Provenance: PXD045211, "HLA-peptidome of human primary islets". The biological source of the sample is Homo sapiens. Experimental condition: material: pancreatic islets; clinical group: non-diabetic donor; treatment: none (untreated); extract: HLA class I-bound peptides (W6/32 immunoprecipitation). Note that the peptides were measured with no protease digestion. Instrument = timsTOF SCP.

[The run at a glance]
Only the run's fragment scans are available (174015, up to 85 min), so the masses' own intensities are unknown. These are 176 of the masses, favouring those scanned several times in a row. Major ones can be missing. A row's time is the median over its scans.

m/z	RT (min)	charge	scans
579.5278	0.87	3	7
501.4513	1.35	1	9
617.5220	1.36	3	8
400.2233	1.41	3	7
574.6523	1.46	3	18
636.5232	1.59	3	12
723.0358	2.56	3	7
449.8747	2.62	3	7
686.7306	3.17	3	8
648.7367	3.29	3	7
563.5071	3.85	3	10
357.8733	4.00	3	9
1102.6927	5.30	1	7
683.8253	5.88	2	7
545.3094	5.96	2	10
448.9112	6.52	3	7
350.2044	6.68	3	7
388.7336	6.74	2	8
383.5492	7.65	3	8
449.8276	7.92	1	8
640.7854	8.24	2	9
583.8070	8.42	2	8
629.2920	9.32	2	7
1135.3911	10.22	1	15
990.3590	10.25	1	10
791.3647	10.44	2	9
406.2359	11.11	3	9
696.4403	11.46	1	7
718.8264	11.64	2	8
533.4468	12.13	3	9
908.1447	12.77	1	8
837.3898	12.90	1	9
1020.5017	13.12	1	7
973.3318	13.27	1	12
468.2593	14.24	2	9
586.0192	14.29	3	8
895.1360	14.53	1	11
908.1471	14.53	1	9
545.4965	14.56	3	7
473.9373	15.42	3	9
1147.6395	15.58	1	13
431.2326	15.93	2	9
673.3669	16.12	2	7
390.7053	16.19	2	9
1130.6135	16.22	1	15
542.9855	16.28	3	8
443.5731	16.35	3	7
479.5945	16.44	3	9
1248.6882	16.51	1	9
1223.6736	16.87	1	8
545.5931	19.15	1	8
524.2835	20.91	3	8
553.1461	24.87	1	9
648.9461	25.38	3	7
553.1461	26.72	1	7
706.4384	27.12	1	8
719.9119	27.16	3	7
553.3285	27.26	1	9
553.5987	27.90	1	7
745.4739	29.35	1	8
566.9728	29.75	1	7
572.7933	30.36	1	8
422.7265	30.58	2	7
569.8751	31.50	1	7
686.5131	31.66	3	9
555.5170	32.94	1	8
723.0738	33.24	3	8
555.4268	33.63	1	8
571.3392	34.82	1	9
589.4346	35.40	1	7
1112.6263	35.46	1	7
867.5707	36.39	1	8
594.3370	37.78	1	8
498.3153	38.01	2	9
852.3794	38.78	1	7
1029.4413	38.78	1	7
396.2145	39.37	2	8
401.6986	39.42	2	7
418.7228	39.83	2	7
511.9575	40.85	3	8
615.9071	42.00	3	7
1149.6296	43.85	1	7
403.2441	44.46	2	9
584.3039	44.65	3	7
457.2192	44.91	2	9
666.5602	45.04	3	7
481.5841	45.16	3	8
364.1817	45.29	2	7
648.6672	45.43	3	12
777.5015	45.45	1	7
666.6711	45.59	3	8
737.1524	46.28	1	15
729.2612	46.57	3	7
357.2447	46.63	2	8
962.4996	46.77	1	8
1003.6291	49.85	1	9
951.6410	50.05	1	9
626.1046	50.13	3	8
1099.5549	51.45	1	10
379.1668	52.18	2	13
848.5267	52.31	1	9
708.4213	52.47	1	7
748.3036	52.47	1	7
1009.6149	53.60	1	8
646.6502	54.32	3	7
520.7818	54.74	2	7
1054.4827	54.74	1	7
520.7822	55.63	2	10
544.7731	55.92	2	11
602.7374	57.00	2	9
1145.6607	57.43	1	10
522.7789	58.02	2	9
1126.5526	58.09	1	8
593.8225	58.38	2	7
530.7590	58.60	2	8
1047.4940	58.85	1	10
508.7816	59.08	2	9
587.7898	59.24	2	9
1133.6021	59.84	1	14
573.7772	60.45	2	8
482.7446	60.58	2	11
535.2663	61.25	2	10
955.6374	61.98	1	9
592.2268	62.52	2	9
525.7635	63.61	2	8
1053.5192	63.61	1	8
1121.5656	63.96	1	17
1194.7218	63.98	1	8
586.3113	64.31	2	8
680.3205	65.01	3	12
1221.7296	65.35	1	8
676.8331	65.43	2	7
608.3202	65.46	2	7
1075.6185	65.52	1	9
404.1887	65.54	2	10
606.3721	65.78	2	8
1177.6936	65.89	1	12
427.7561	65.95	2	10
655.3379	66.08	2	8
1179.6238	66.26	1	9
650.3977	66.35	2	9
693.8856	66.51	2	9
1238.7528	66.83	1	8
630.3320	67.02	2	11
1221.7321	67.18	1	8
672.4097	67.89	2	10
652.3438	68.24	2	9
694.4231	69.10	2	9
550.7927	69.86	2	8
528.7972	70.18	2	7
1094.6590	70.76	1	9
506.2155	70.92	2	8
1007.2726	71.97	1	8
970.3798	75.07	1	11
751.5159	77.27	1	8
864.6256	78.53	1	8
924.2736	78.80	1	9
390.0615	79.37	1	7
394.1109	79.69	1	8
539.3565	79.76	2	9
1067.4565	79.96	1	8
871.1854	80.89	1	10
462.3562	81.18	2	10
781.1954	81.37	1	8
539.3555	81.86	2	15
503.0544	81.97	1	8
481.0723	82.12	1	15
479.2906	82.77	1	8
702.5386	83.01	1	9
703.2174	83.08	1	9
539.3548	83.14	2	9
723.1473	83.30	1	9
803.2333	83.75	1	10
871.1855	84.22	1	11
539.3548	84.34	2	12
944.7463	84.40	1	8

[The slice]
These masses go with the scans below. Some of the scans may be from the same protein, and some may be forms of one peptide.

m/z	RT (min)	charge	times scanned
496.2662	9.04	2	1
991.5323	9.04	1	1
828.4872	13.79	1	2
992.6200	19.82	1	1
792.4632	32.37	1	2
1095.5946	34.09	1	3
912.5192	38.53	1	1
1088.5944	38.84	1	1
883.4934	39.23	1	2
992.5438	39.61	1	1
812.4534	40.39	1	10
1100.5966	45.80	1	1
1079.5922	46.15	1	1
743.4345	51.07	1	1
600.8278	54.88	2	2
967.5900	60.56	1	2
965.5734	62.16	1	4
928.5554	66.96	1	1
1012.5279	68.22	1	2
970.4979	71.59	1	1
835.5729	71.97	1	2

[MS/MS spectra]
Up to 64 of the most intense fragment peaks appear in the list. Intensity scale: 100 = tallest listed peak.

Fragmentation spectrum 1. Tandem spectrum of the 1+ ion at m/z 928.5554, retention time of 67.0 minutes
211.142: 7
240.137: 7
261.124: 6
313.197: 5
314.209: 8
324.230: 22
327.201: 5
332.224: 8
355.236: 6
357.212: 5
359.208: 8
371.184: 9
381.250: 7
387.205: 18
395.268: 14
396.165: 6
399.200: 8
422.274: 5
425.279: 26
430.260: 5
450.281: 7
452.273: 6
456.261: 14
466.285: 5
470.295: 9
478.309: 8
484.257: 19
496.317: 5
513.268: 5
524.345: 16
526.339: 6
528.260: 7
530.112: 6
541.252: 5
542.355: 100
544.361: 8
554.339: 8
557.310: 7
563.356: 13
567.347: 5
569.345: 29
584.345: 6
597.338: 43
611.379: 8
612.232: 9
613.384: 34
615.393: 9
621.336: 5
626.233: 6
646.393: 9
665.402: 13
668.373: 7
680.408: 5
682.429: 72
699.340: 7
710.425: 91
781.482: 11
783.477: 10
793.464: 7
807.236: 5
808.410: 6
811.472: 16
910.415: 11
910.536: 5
Matched peaks: 332.22 y3 +LTV; 542.36 y5 +PL; 613.38 y6 +A; 781.48 y8 +PA; 387.21 b4; 484.26 b5 +P; 597.34 b6 +L; 710.43 b7 +L; 811.47 b8 +T; 314.21 y3-H2O; 524.35 y5-H2O; 793.46 b8-H2O; 359.21 a4; 456.26 a5; 569.35 a6; 682.43 a7; 783.48 a8; 910.54 precursor-H2O; 211.14 internal PL; 240.14 internal PAA; 324.23 internal PLL; 395.27 internal APLL; 425.28 internal PLLT; 563.36 internal PAAPLL
Candidate sequences:
1. FPAAPLLTV (probable)
Protein: Membralin (TMEM259, Q4ZIN3)

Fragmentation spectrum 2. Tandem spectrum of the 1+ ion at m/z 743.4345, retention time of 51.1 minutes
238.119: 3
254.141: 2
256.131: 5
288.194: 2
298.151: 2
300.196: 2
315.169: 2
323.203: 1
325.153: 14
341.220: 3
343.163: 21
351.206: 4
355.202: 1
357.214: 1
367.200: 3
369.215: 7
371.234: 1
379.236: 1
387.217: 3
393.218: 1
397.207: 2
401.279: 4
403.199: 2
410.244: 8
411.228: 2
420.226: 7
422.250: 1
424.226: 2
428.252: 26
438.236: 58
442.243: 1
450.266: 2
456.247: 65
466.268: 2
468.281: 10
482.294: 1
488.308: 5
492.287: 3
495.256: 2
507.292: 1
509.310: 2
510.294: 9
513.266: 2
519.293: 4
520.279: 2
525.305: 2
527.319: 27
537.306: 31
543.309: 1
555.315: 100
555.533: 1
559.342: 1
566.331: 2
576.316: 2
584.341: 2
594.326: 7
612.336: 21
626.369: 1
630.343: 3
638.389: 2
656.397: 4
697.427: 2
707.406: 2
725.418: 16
Matched peaks: 288.19 y3 +VGL; 401.28 y4 +L; 488.31 y5 +S; 559.34 y6 +A; 656.40 y7 +P; 256.13 b3 +SPA; 343.16 b4 +S; 456.25 b5 +L; 555.32 b6 +V; 612.34 b7 +G; 638.39 y7-H2O; 325.15 b4-H2O; 438.24 b5-H2O; 537.31 b6-H2O; 594.33 b7-H2O; 315.17 a4; 428.25 a5; 527.32 a6; 584.34 a7; 725.42 precursor-H2O; 300.20 internal SLV; 357.21 internal SLVG; 369.22 internal PASL; 371.23 internal ASLV; 468.28 internal PASLV; 525.31 internal PASLVG
Candidate sequences:
1. SPASLVGL (confident)
Protein: Syntenin-1 (SDCBP, O00560)

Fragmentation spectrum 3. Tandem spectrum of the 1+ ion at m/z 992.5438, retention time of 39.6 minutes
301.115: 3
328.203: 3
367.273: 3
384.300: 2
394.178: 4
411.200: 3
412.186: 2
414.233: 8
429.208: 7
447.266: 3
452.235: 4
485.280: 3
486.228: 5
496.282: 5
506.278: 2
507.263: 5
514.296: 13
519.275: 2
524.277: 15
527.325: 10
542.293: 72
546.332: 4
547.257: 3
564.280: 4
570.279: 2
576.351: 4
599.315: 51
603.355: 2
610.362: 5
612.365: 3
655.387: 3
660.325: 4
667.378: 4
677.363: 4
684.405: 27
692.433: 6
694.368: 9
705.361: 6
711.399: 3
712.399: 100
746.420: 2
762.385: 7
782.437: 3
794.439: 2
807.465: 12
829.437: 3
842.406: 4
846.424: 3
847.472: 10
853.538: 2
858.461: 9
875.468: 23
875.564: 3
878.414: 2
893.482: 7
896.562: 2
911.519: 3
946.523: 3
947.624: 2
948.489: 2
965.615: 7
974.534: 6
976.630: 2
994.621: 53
Matched peaks: 692.43 y6; 807.47 y7 +D; 301.12 b3 +GQD; 429.21 b4 +K; 542.29 b5 +L; 599.32 b6 +G; 712.40 b7 +I; 875.47 b8 +Y; 411.20 b4-H2O; 412.19 b4-NH3; 524.28 b5-H2O; 514.30 a5; 684.41 a7; 847.47 a8; 974.53 precursor-H2O; 414.23 internal DKLG; 447.27 internal LGIY
Candidate sequences:
1. GQDKLGIYV (confident)
Protein: Afadin (AFDN, P55196)

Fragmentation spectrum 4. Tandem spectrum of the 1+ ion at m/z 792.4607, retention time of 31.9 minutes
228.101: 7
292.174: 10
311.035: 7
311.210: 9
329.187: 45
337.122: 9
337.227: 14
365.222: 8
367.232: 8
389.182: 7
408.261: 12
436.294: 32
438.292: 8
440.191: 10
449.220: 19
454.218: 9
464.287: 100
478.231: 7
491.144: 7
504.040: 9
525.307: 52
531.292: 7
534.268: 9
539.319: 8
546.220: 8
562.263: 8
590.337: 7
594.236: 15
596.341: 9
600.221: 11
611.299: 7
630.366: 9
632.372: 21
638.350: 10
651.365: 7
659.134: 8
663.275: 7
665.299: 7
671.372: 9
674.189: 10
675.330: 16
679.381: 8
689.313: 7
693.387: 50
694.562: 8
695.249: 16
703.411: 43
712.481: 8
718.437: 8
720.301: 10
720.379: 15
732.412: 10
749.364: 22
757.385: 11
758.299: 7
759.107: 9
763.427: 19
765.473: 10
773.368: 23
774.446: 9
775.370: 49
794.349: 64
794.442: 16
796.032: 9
Matched peaks: 329.19 y4; 525.31 y6 +PV; 596.34 y7 +A; 693.39 y8 +P; 365.22 b4; 464.29 b5 +V; 632.37 b7 +PA; 703.41 b8 +A; 337.23 a4; 436.29 a5; 774.45 precursor-H2O
Candidate sequences:
1. VPAPVPAAA (probable)
Protein: ProSAAS (PCSK1N, Q9UHG2)

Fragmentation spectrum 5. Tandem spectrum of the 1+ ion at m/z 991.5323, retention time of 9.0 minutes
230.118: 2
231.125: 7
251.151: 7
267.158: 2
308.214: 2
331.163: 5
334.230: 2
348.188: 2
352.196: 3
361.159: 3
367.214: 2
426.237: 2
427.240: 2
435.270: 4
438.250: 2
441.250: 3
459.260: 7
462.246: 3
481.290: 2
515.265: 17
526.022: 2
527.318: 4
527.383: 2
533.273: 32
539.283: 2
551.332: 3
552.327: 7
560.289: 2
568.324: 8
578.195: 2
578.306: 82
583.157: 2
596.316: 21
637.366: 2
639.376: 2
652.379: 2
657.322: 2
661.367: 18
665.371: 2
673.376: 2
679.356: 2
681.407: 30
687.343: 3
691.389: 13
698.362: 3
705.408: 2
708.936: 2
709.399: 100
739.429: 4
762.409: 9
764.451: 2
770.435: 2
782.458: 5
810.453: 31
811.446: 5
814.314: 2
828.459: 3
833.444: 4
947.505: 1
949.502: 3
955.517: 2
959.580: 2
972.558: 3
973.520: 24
Matched peaks: 533.27 y4; 661.37 y5 +K; 762.41 y6 +T; 833.44 y7 +A; 230.12 b3 +GTA; 331.16 b4 +T; 459.26 b5 +K; 596.32 b6 +H; 709.40 b7 +L; 810.45 b8 +T; 515.27 y4-H2O; 441.25 b5-H2O; 578.31 b6-H2O; 691.39 b7-H2O; 568.32 a6; 681.41 a7; 782.46 a8; 973.52 precursor-H2O; 251.15 internal HL; 352.20 internal HLT; 367.21 internal TKH; 438.25 internal ATKH; 811.45 b8 iso1
Candidate sequences:
1. GTATKHLTY (confident)
Protein: DNA topoisomerase 2-beta (TOP2B, Q02880)

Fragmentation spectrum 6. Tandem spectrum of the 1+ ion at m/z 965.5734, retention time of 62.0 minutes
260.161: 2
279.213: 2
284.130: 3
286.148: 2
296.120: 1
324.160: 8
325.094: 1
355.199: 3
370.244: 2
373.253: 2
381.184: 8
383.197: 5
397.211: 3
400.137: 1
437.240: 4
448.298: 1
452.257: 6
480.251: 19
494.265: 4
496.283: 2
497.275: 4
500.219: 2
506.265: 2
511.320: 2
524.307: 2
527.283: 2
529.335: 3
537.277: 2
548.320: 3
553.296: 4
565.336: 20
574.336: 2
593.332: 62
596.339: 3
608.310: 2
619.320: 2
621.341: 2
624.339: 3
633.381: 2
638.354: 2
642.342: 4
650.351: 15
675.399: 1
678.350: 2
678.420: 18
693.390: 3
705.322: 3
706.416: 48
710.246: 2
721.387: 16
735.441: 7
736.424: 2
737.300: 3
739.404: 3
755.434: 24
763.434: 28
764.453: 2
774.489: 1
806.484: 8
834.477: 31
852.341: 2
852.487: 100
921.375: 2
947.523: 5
Matched peaks: 260.16 y3 +GAL; 373.25 y4 +L; 529.34 y6 +GV; 755.43 y8 +PE; 852.49 y9 +P; 437.24 b4; 494.27 b5 +G; 593.33 b6 +V; 706.42 b7 +L; 763.43 b8 +G; 834.48 b9 +A; 565.34 a6; 678.42 a7; 735.44 a8; 806.48 a9; 284.13 internal PEG; 324.16 internal PPE; 381.18 internal PPEG; 383.20 internal PEGV; 480.25 internal PPEGV; 496.28 internal PEGVL; 553.30 internal PEGVLG
Candidate sequences:
1. LPPEGVLGAL (confident)
Protein: ProSAAS (PCSK1N, Q9UHG2)

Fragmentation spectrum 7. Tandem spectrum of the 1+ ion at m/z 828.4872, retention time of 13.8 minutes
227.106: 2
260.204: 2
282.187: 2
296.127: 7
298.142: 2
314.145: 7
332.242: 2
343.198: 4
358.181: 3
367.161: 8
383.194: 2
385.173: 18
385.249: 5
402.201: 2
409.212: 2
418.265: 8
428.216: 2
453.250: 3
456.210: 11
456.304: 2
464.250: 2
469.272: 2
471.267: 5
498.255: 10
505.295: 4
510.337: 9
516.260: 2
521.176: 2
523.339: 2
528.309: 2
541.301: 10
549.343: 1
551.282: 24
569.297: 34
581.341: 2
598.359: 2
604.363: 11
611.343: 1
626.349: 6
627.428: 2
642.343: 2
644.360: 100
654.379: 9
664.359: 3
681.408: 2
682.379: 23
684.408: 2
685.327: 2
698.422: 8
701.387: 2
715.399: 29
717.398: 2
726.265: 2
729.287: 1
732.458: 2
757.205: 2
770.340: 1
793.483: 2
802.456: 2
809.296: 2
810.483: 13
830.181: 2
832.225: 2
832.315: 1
Matched peaks: 260.20 y2 +IK; 418.27 y4 +SA; 644.36 y6 +PE; 715.40 y7 +A; 282.19 b3 +IAP; 498.26 b5 +ES; 569.30 b6 +A; 682.38 b7 +I; 626.35 y6-H2O; 551.28 b6-H2O; 664.36 b7-H2O; 541.30 a6; 654.38 a7; 810.48 precursor-H2O; 227.11 internal PE; 298.14 internal APE; 385.17 internal APES
Candidate sequences:
1. IAPESAIK (confident)
Protein: Mitochondrial adenyl nucleotide antiporter SLC25A25 (SLC25A25, Q6KCM7) (or a close relative)

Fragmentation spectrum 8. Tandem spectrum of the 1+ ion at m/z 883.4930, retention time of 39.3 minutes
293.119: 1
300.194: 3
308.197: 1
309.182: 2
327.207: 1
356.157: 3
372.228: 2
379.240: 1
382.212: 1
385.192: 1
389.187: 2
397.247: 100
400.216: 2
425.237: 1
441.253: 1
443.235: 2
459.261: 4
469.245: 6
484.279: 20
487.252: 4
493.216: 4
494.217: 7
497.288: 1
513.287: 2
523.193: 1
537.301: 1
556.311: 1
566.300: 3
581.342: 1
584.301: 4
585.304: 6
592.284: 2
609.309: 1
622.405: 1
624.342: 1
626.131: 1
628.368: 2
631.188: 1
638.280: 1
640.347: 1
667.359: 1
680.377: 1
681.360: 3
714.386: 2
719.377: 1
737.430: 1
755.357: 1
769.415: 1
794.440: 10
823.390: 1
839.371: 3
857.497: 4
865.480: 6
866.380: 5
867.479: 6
Matched peaks: 300.19 y3 +PLA; 397.25 y4 +P; 484.28 y5 +S; 400.22 b5; 487.25 b6 +S; 584.30 b7 +P; 681.36 b8 +P; 794.44 b9 +L; 379.24 y4-H2O; 537.30 y6-H2O; 382.21 b5-H2O; 469.25 b6-H2O; 566.30 b7-H2O; 372.23 a5; 459.26 a6; 556.31 a7; 865.48 precursor-H2O; 308.20 internal PPL
Candidate sequences:
1. GLSAASPPLA (confident)
Protein: ProSAAS (PCSK1N, Q9UHG2)

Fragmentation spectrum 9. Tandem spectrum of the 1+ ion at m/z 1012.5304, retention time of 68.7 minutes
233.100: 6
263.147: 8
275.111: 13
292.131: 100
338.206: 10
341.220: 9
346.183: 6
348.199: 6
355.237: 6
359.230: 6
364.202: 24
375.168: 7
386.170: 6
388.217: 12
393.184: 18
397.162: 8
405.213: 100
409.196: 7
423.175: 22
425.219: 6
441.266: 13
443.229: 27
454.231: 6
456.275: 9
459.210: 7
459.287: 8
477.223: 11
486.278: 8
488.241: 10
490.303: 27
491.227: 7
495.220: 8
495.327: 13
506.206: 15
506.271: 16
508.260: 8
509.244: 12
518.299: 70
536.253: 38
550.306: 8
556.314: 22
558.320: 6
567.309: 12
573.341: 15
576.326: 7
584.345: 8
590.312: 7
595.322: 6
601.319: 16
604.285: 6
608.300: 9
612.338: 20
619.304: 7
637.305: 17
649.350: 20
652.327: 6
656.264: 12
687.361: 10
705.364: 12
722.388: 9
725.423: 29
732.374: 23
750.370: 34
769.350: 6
Matched peaks: 263.15 y2 +MI; 364.20 y3 +T; 495.22 y4 +M; 608.30 y5 +I; 292.13 b2 +YQ; 405.21 b3 +I; 518.30 b4 +I; 649.35 b5 +M; 750.37 b6 +T; 346.18 y3-H2O; 477.22 y4-H2O; 590.31 y5-H2O; 732.37 b6-H2O; 490.30 a4; 722.39 a6; 233.10 internal MT; 355.24 internal QII; 486.28 internal QIIM
Candidate sequences:
1. YQIIMTMI (confident)
Protein: Acyl-CoA 6-desaturase (FADS2, O95864)

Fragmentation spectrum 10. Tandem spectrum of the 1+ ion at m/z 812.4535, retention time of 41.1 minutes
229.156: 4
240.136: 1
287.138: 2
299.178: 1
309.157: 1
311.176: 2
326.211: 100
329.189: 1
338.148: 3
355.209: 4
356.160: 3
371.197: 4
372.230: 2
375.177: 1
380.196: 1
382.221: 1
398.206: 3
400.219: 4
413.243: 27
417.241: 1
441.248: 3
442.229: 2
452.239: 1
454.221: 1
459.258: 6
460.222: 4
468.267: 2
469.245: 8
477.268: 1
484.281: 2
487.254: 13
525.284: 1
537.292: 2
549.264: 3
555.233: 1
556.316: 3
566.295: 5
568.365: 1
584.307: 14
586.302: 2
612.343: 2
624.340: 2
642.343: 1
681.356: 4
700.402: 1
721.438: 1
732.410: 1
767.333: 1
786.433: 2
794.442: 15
Against scan 8, this peptide measures about 71.04 Da lighter. The peaks in common include scan 8's b5, b6, b7 and b8. Shifted by that mass: that scan's y3 to 229.16 (y2 here), y4 to 326.21 (y3 here), y5 to 413.24 (y4 here).
Matched peaks: 229.16 y2 +PL; 326.21 y3 +P; 413.24 y4 +S; 484.28 y5 +A; 642.34 y7 +SA; 329.19 b4; 400.22 b5 +A; 487.25 b6 +S; 584.31 b7 +P; 681.36 b8 +P; 537.29 y6-H2O; 624.34 y7-H2O; 311.18 b4-H2O; 382.22 b5-H2O; 469.25 b6-H2O; 566.30 b7-H2O; 372.23 a5; 459.26 a6; 556.32 a7; 794.44 precursor-H2O
Candidate sequences:
1. GLSAASPPL (probable)
Protein: ProSAAS (PCSK1N, Q9UHG2)

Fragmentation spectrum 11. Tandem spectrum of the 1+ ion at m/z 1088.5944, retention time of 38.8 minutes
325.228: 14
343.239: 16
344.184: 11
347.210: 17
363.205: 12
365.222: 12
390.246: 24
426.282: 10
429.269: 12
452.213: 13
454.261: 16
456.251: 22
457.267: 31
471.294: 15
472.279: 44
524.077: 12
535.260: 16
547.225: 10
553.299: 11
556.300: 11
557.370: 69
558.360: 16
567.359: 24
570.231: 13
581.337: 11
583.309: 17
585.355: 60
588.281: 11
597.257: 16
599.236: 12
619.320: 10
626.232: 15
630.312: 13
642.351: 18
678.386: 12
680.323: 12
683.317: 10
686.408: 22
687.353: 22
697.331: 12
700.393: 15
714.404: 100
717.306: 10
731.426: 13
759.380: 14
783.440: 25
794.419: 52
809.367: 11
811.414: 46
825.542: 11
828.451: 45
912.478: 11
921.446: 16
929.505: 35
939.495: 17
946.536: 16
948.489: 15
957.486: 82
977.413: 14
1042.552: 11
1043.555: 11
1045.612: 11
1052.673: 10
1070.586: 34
Matched peaks: 343.24 b3 +KLT; 472.28 b4 +E; 585.36 b5 +L; 714.40 b6 +E; 828.45 b7 +N; 957.49 b8 +E; 454.26 b4-H2O; 567.36 b5-H2O; 811.41 b7-NH3; 939.50 b8-H2O; 557.37 a5; 686.41 a6; 929.51 a8; 1070.59 precursor-H2O; 344.18 internal LTE; 457.27 internal LTEL
Candidate sequences:
1. KLTELENEL (confident)
Protein: Afadin (AFDN, P55196)

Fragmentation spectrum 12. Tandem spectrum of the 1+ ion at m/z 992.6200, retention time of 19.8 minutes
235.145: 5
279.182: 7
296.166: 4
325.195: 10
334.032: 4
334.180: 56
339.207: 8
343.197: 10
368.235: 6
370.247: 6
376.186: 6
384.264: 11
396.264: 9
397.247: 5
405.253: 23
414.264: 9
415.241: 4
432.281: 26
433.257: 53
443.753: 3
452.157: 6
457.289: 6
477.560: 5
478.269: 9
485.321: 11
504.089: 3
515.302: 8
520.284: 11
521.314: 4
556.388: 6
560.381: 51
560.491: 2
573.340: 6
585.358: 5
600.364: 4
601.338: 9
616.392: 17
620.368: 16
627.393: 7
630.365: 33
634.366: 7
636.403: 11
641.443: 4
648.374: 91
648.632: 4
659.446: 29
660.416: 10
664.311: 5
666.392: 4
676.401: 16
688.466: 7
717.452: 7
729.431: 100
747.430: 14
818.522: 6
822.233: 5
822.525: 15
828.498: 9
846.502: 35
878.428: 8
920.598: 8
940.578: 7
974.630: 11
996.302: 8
Matched peaks: 432.28 y4; 560.38 y5 +K; 659.45 y6 +V; 822.53 y7 +Y; 334.18 b3 +GIY; 433.26 b4 +V; 648.37 b6 +KS; 747.43 b7 +V; 846.50 b8 +V; 414.26 y4-H2O; 641.44 y6-H2O; 415.24 b4-H2O; 630.37 b6-H2O; 729.43 b7-H2O; 828.50 b8-H2O; 405.25 a4; 818.52 a8; 974.63 precursor-H2O; 478.27 internal YVKS
Candidate sequences:
1. GIYVKSVVK (confident)
Protein: Afadin (AFDN, P55196)

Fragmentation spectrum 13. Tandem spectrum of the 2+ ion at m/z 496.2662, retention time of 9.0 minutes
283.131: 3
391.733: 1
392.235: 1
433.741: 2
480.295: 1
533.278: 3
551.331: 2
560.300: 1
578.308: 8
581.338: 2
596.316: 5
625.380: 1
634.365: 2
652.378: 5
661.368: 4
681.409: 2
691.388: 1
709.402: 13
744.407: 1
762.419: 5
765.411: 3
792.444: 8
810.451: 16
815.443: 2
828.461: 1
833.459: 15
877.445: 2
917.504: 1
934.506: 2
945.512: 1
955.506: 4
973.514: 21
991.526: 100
Same neutral mass as scan 5, in a different charge state and at about the same time. Shared peaks include scan 5's b6, b7, b8, y4, y5, y6 and y7.
Matched peaks: 283.13 y2 +TY; 533.28 y4 +HL; 661.37 y5 +K; 762.42 y6 +T; 833.46 y7 +A; 934.51 y8 +T; 596.32 b6; 709.40 b7 +L; 810.45 b8 +T; 744.41 y6-H2O; 815.44 y7-H2O; 578.31 b6-H2O; 691.39 b7-H2O; 792.44 b8-H2O; 681.41 a7; 991.53 precursor; 480.30 internal TKHL
Candidate sequences:
1. GTATKHLTY (confident)
Protein: DNA topoisomerase 2-beta (TOP2B, Q02880)

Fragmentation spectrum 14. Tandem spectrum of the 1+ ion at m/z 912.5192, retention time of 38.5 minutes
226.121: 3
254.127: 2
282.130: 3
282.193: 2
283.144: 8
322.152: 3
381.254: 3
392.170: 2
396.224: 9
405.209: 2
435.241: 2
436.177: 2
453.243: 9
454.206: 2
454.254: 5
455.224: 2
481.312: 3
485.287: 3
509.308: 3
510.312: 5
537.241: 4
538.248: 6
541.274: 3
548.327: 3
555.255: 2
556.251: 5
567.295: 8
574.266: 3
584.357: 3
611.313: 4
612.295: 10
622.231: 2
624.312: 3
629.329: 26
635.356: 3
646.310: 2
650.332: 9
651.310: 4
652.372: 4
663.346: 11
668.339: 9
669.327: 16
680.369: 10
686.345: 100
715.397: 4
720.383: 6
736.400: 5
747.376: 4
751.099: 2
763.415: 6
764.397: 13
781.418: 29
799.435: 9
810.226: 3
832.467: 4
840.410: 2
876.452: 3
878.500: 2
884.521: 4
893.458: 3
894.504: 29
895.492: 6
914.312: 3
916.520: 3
Matched peaks: 629.33 y6; 686.35 y7 +G; 799.44 y8 +L; 381.25 b4; 509.31 b5 +Q; 680.37 b7 +GN; 781.42 b8 +T; 611.31 y6-H2O; 612.30 y6-NH3; 668.34 y7-H2O; 669.33 y7-NH3; 548.33 b6-H2O; 663.35 b7-NH3; 763.42 b8-H2O; 764.40 b8-NH3; 481.31 a5; 652.37 a7; 894.50 precursor-H2O; 895.49 precursor-NH3; 226.12 internal PQ; 283.14 internal GPQ; 396.22 internal LGPQ
Candidate sequences:
1. ILGPQGNTI (confident)
Protein: KH domain-containing, RNA-binding, signal transduction-associated protein 1 (KHDRBS1, Q07666)

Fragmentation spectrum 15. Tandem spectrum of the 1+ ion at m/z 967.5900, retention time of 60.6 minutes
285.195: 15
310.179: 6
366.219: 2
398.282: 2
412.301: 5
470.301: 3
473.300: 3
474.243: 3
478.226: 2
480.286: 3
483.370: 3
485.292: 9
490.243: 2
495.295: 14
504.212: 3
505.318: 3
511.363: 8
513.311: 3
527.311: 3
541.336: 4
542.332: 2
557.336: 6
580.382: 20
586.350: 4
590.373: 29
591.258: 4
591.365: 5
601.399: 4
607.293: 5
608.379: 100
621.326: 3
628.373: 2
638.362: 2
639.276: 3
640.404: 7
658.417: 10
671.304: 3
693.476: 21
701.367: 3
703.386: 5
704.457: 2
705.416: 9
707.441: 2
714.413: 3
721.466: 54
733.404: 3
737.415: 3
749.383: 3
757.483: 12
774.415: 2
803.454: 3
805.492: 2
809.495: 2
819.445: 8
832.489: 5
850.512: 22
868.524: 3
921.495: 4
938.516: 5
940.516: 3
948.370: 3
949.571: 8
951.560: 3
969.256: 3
Matched peaks: 473.30 y4; 601.40 y5 +K; 658.42 y6 +G; 757.48 y7 +V; 310.18 b3 +(-17.03)-QVV; 495.30 b5 +GK; 608.38 b6 +L; 721.47 b7 +I; 850.51 b8 +E; 640.40 y6-H2O; 590.37 b6-H2O; 832.49 b8-H2O; 580.38 a6; 693.48 a7; 949.57 precursor-H2O; 285.20 internal VGK; 398.28 internal VGKL; 412.30 internal GKLI
Candidate sequences:
1. (-17.03)-QVVGKLIEV (confident)
Protein: DNA topoisomerase 2-beta (TOP2B, Q02880)

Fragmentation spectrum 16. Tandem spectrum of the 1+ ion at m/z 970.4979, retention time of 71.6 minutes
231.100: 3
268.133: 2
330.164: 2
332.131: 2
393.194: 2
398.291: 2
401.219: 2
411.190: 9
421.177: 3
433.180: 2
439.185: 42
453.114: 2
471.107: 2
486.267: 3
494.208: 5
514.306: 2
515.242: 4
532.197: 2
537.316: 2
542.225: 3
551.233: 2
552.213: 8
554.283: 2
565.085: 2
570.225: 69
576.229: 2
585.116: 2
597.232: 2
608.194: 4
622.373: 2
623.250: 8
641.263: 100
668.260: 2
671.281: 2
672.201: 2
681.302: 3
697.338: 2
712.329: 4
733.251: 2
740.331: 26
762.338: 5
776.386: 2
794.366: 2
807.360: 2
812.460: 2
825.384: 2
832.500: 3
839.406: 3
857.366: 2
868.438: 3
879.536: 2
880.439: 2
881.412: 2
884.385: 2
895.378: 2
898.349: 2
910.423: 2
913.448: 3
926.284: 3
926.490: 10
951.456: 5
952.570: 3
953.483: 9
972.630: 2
Matched peaks: 439.19 b4; 570.23 b5 +M; 641.26 b6 +A; 740.33 b7 +V; 839.41 b8 +V; 421.18 b4-H2O; 552.21 b5-H2O; 623.25 b6-H2O; 411.19 a4; 542.23 a5; 712.33 a7; 231.10 internal TE; 332.13 internal EMA; 401.22 internal MAVV; 433.18 internal TEMA
Candidate sequences:
1. (-17.03)-QPTEMAVVL (confident)
Protein: G-protein coupled receptor family C group 5 member B (GPRC5B, Q9NZH0)

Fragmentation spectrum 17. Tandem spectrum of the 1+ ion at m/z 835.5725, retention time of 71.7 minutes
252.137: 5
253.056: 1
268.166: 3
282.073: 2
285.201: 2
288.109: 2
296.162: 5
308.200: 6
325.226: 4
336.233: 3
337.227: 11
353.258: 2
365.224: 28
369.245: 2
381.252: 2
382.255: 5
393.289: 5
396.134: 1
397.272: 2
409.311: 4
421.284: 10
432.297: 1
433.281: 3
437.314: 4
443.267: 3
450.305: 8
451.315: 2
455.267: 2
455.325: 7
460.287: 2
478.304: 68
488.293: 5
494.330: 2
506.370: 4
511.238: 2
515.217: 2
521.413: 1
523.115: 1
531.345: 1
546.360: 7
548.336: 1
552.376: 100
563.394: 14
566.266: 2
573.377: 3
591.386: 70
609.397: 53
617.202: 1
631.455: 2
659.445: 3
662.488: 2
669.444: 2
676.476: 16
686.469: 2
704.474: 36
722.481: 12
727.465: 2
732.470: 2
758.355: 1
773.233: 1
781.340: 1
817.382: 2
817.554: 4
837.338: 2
Matched peaks: 455.33 y4; 552.38 y5 +P; 609.40 y6 +G; 722.48 y7 +I; 381.25 b4; 478.30 b5 +P; 591.39 b6 +L; 704.47 b7 +L; 437.31 y4-H2O; 460.29 b5-H2O; 573.38 b6-H2O; 686.47 b7-H2O; 353.26 a4; 450.31 a5; 563.39 a6; 676.48 a7; 817.55 precursor-H2O; 252.14 internal GPP; 268.17 internal IGP; 308.20 internal PPL; 365.22 internal IGPP; 421.28 internal PPLL; 451.32 a5 iso1
Candidate sequences:
1. LIGPPLLI (probable)
Protein: Acyl-CoA 6-desaturase (FADS2, O95864)

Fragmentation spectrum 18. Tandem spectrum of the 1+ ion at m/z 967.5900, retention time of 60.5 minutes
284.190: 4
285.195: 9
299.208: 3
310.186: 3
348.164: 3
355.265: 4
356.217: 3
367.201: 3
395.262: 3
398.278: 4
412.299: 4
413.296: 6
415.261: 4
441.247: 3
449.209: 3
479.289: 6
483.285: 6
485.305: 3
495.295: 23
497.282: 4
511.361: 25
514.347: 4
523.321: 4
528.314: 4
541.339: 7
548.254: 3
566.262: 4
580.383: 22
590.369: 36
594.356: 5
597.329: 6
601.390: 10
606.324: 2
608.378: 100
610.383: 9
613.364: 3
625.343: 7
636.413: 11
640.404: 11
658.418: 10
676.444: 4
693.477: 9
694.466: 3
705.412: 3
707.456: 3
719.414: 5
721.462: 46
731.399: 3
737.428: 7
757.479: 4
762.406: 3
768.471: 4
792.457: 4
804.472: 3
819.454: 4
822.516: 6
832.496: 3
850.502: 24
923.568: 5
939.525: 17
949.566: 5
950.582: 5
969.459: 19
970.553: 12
The same precursor as scan 15 and at about the same time. Recurring here: scan 15's b3, b5, b6, b7, b8, y5, y6 and y7.
Matched peaks: 601.39 y5; 658.42 y6 +G; 757.48 y7 +V; 310.19 b3 +(-17.03)-QVV; 367.20 b4 +G; 495.30 b5 +K; 608.38 b6 +L; 721.46 b7 +I; 850.50 b8 +E; 640.40 y6-H2O; 590.37 b6-H2O; 832.50 b8-H2O; 580.38 a6; 693.48 a7; 822.52 a8; 949.57 precursor-H2O; 950.58 precursor-NH3; 285.20 internal VGK; 299.21 internal GKL; 355.27 internal KLI; 356.22 internal LIE; 398.28 internal VGKL; 412.30 internal GKLI
Candidate sequences:
1. (-17.03)-QVVGKLIEV (confident)
Protein: DNA topoisomerase 2-beta (TOP2B, Q02880)

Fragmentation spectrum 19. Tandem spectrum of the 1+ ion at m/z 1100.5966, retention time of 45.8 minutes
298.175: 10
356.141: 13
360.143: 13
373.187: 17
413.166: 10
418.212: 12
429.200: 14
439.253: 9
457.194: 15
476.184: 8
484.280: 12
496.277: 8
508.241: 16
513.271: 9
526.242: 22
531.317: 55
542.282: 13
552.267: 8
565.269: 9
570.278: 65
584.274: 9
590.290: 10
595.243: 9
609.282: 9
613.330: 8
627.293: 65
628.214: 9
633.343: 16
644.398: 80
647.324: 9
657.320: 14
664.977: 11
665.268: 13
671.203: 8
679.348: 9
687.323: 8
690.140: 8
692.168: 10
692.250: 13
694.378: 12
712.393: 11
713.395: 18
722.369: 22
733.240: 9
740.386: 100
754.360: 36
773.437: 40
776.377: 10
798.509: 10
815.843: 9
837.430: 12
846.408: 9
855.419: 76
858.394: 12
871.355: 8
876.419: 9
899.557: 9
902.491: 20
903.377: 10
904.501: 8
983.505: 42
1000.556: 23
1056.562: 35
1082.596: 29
Matched peaks: 531.32 y5; 644.40 y6 +L; 773.44 y7 +E; 902.49 y8 +E; 457.19 b4; 570.28 b5 +L; 627.29 b6 +G; 740.39 b7 +L; 855.42 b8 +D; 983.51 b9 +K; 552.27 b5-H2O; 609.28 b6-H2O; 722.37 b7-H2O; 429.20 a4; 542.28 a5; 712.39 a7; 1082.60 precursor-H2O; 356.14 internal PEE
Candidate sequences:
1. TPEELGLDKV (confident)
Protein: Cytochrome c oxidase subunit 5A, mitochondrial (COX5A, P20674)

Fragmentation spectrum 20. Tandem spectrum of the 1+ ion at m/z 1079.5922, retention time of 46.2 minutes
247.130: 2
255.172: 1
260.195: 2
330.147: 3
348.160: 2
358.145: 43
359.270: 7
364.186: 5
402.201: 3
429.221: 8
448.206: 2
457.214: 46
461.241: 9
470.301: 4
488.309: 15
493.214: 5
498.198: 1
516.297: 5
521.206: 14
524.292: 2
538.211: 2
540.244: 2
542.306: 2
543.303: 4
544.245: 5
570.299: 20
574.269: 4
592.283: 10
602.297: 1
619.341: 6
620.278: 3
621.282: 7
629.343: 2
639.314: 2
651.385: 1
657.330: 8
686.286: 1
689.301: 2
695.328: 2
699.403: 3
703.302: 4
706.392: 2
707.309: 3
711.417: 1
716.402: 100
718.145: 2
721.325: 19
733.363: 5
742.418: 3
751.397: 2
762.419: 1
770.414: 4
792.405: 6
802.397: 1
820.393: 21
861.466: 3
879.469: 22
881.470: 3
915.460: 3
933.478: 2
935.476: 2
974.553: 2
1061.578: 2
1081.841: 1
Matched peaks: 260.20 y2 +LK; 359.27 y3 +V; 488.31 y4 +E; 716.40 y6 +PM; 879.47 y7 +Y; 364.19 b3 +SIY; 461.24 b4 +P; 592.28 b5 +M; 721.33 b6 +E; 820.39 b7 +V; 933.48 b8 +L; 470.30 y4-H2O; 861.47 y7-H2O; 974.55 y8-H2O; 574.27 b5-H2O; 915.46 b8-H2O; 792.41 a7; 1061.58 precursor-H2O; 358.15 internal PME; 457.21 internal PMEV; 521.21 internal YPME; 570.30 internal PMEVL
Candidate sequences:
1. SIYPMEVLK (confident)
Protein: Mitochondrial adenyl nucleotide antiporter SLC25A25 (SLC25A25, Q6KCM7)

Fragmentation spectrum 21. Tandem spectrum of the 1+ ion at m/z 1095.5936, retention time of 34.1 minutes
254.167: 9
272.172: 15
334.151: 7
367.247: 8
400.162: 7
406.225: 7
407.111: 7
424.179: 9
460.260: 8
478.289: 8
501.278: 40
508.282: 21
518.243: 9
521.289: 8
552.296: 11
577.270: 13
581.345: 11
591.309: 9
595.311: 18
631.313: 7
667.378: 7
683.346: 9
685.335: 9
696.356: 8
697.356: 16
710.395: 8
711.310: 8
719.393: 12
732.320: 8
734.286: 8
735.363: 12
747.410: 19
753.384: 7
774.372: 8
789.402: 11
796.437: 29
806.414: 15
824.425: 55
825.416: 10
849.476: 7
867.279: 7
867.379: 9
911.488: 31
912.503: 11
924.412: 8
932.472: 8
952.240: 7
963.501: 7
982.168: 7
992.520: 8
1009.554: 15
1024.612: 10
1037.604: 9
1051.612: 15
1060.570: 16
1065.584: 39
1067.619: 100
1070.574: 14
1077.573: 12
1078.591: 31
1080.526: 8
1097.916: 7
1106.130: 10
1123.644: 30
Matched peaks: 272.17 y2 +PR; 501.28 y5 +TGA; 911.49 y9; 595.31 b6; 696.36 b7 +T; 753.38 b8 +G; 824.43 b9 +A; 683.35 y7-H2O; 796.44 y8-H2O; 735.36 b8-H2O; 806.41 b9-H2O; 1077.57 precursor-H2O; 508.28 internal PPLAE; 825.42 b9 iso1; 912.50 y9 iso1
Candidate sequences:
1. SPPLAETGAPR (probable)
Protein: ProSAAS (PCSK1N, Q9UHG2)

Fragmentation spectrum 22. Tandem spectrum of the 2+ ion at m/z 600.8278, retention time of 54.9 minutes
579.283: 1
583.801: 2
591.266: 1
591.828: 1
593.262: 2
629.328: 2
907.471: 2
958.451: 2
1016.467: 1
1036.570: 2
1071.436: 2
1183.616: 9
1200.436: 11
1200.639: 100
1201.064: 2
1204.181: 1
Matched peaks: 629.33 y5; 907.47 b8; 591.83 precursor-H2O++; 1200.64 precursor
Candidate sequences:
1. KLCNIFSTKF (possible)
Protein: DNA topoisomerase 2-beta (TOP2B, Q02880) (or a close relative), if the peptide is right

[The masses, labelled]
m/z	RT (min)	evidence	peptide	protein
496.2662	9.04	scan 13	GTATKHLTY	TOP2B
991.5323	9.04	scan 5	GTATKHLTY	TOP2B
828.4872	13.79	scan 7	IAPESAIK	SLC25A25 (or a close relative)
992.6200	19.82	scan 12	GIYVKSVVK	AFDN
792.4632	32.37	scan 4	VPAPVPAAA	PCSK1N
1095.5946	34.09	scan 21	SPPLAETGAPR	PCSK1N
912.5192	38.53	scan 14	ILGPQGNTI	KHDRBS1
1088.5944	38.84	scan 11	KLTELENEL	AFDN
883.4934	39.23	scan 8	GLSAASPPLA	PCSK1N
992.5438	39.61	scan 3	GQDKLGIYV	AFDN
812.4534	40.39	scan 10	GLSAASPPL	PCSK1N
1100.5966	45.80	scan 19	TPEELGLDKV	COX5A
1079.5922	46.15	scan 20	SIYPMEVLK	SLC25A25
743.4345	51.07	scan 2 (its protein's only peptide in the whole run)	SPASLVGL	SDCBP (rests on one peptide)
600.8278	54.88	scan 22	KLCNIFSTKF (uncertain)	TOP2B (or a close relative), if the peptide is right
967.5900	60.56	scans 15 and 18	(-17.03)-QVVGKLIEV	TOP2B
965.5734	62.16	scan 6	LPPEGVLGAL	PCSK1N
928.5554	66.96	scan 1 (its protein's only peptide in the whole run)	FPAAPLLTV	TMEM259 (rests on one peptide)
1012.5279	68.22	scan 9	YQIIMTMI	FADS2
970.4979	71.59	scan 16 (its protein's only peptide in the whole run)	(-17.03)-QPTEMAVVL	GPRC5B (rests on one peptide)
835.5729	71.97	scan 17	LIGPPLLI	FADS2

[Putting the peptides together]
- Scans 3, 11 and 12: 3 peptides of Afadin (AFDN, P55196). These scans cover residues 1029-1042 and 1813-1821 of its 1824 residues.
- Scans 4, 6, 8, 10 and 21: 5 peptides of ProSAAS (PCSK1N, Q9UHG2). These scans cover residues 42-57, 155-163 and 230-239 of its 260 residues.
- Scans 5, 13, 15 and 18: 2 peptides of DNA topoisomerase 2-beta (TOP2B, Q02880). These scans cover residues 353-361 and 708-716 of its 1626 residues. Scan 22 may belong here too.
- Scans 7 and 20: 2 peptides of Mitochondrial adenyl nucleotide antiporter SLC25A25 (SLC25A25, Q6KCM7). These scans cover residues 253-260 and 297-305 of its 469 residues. 1 of the peptides could also come from a close relative.
- Scans 9 and 17: 2 peptides of Acyl-CoA 6-desaturase (FADS2, O95864). These scans cover residues 268-275 and 281-288 of its 444 residues.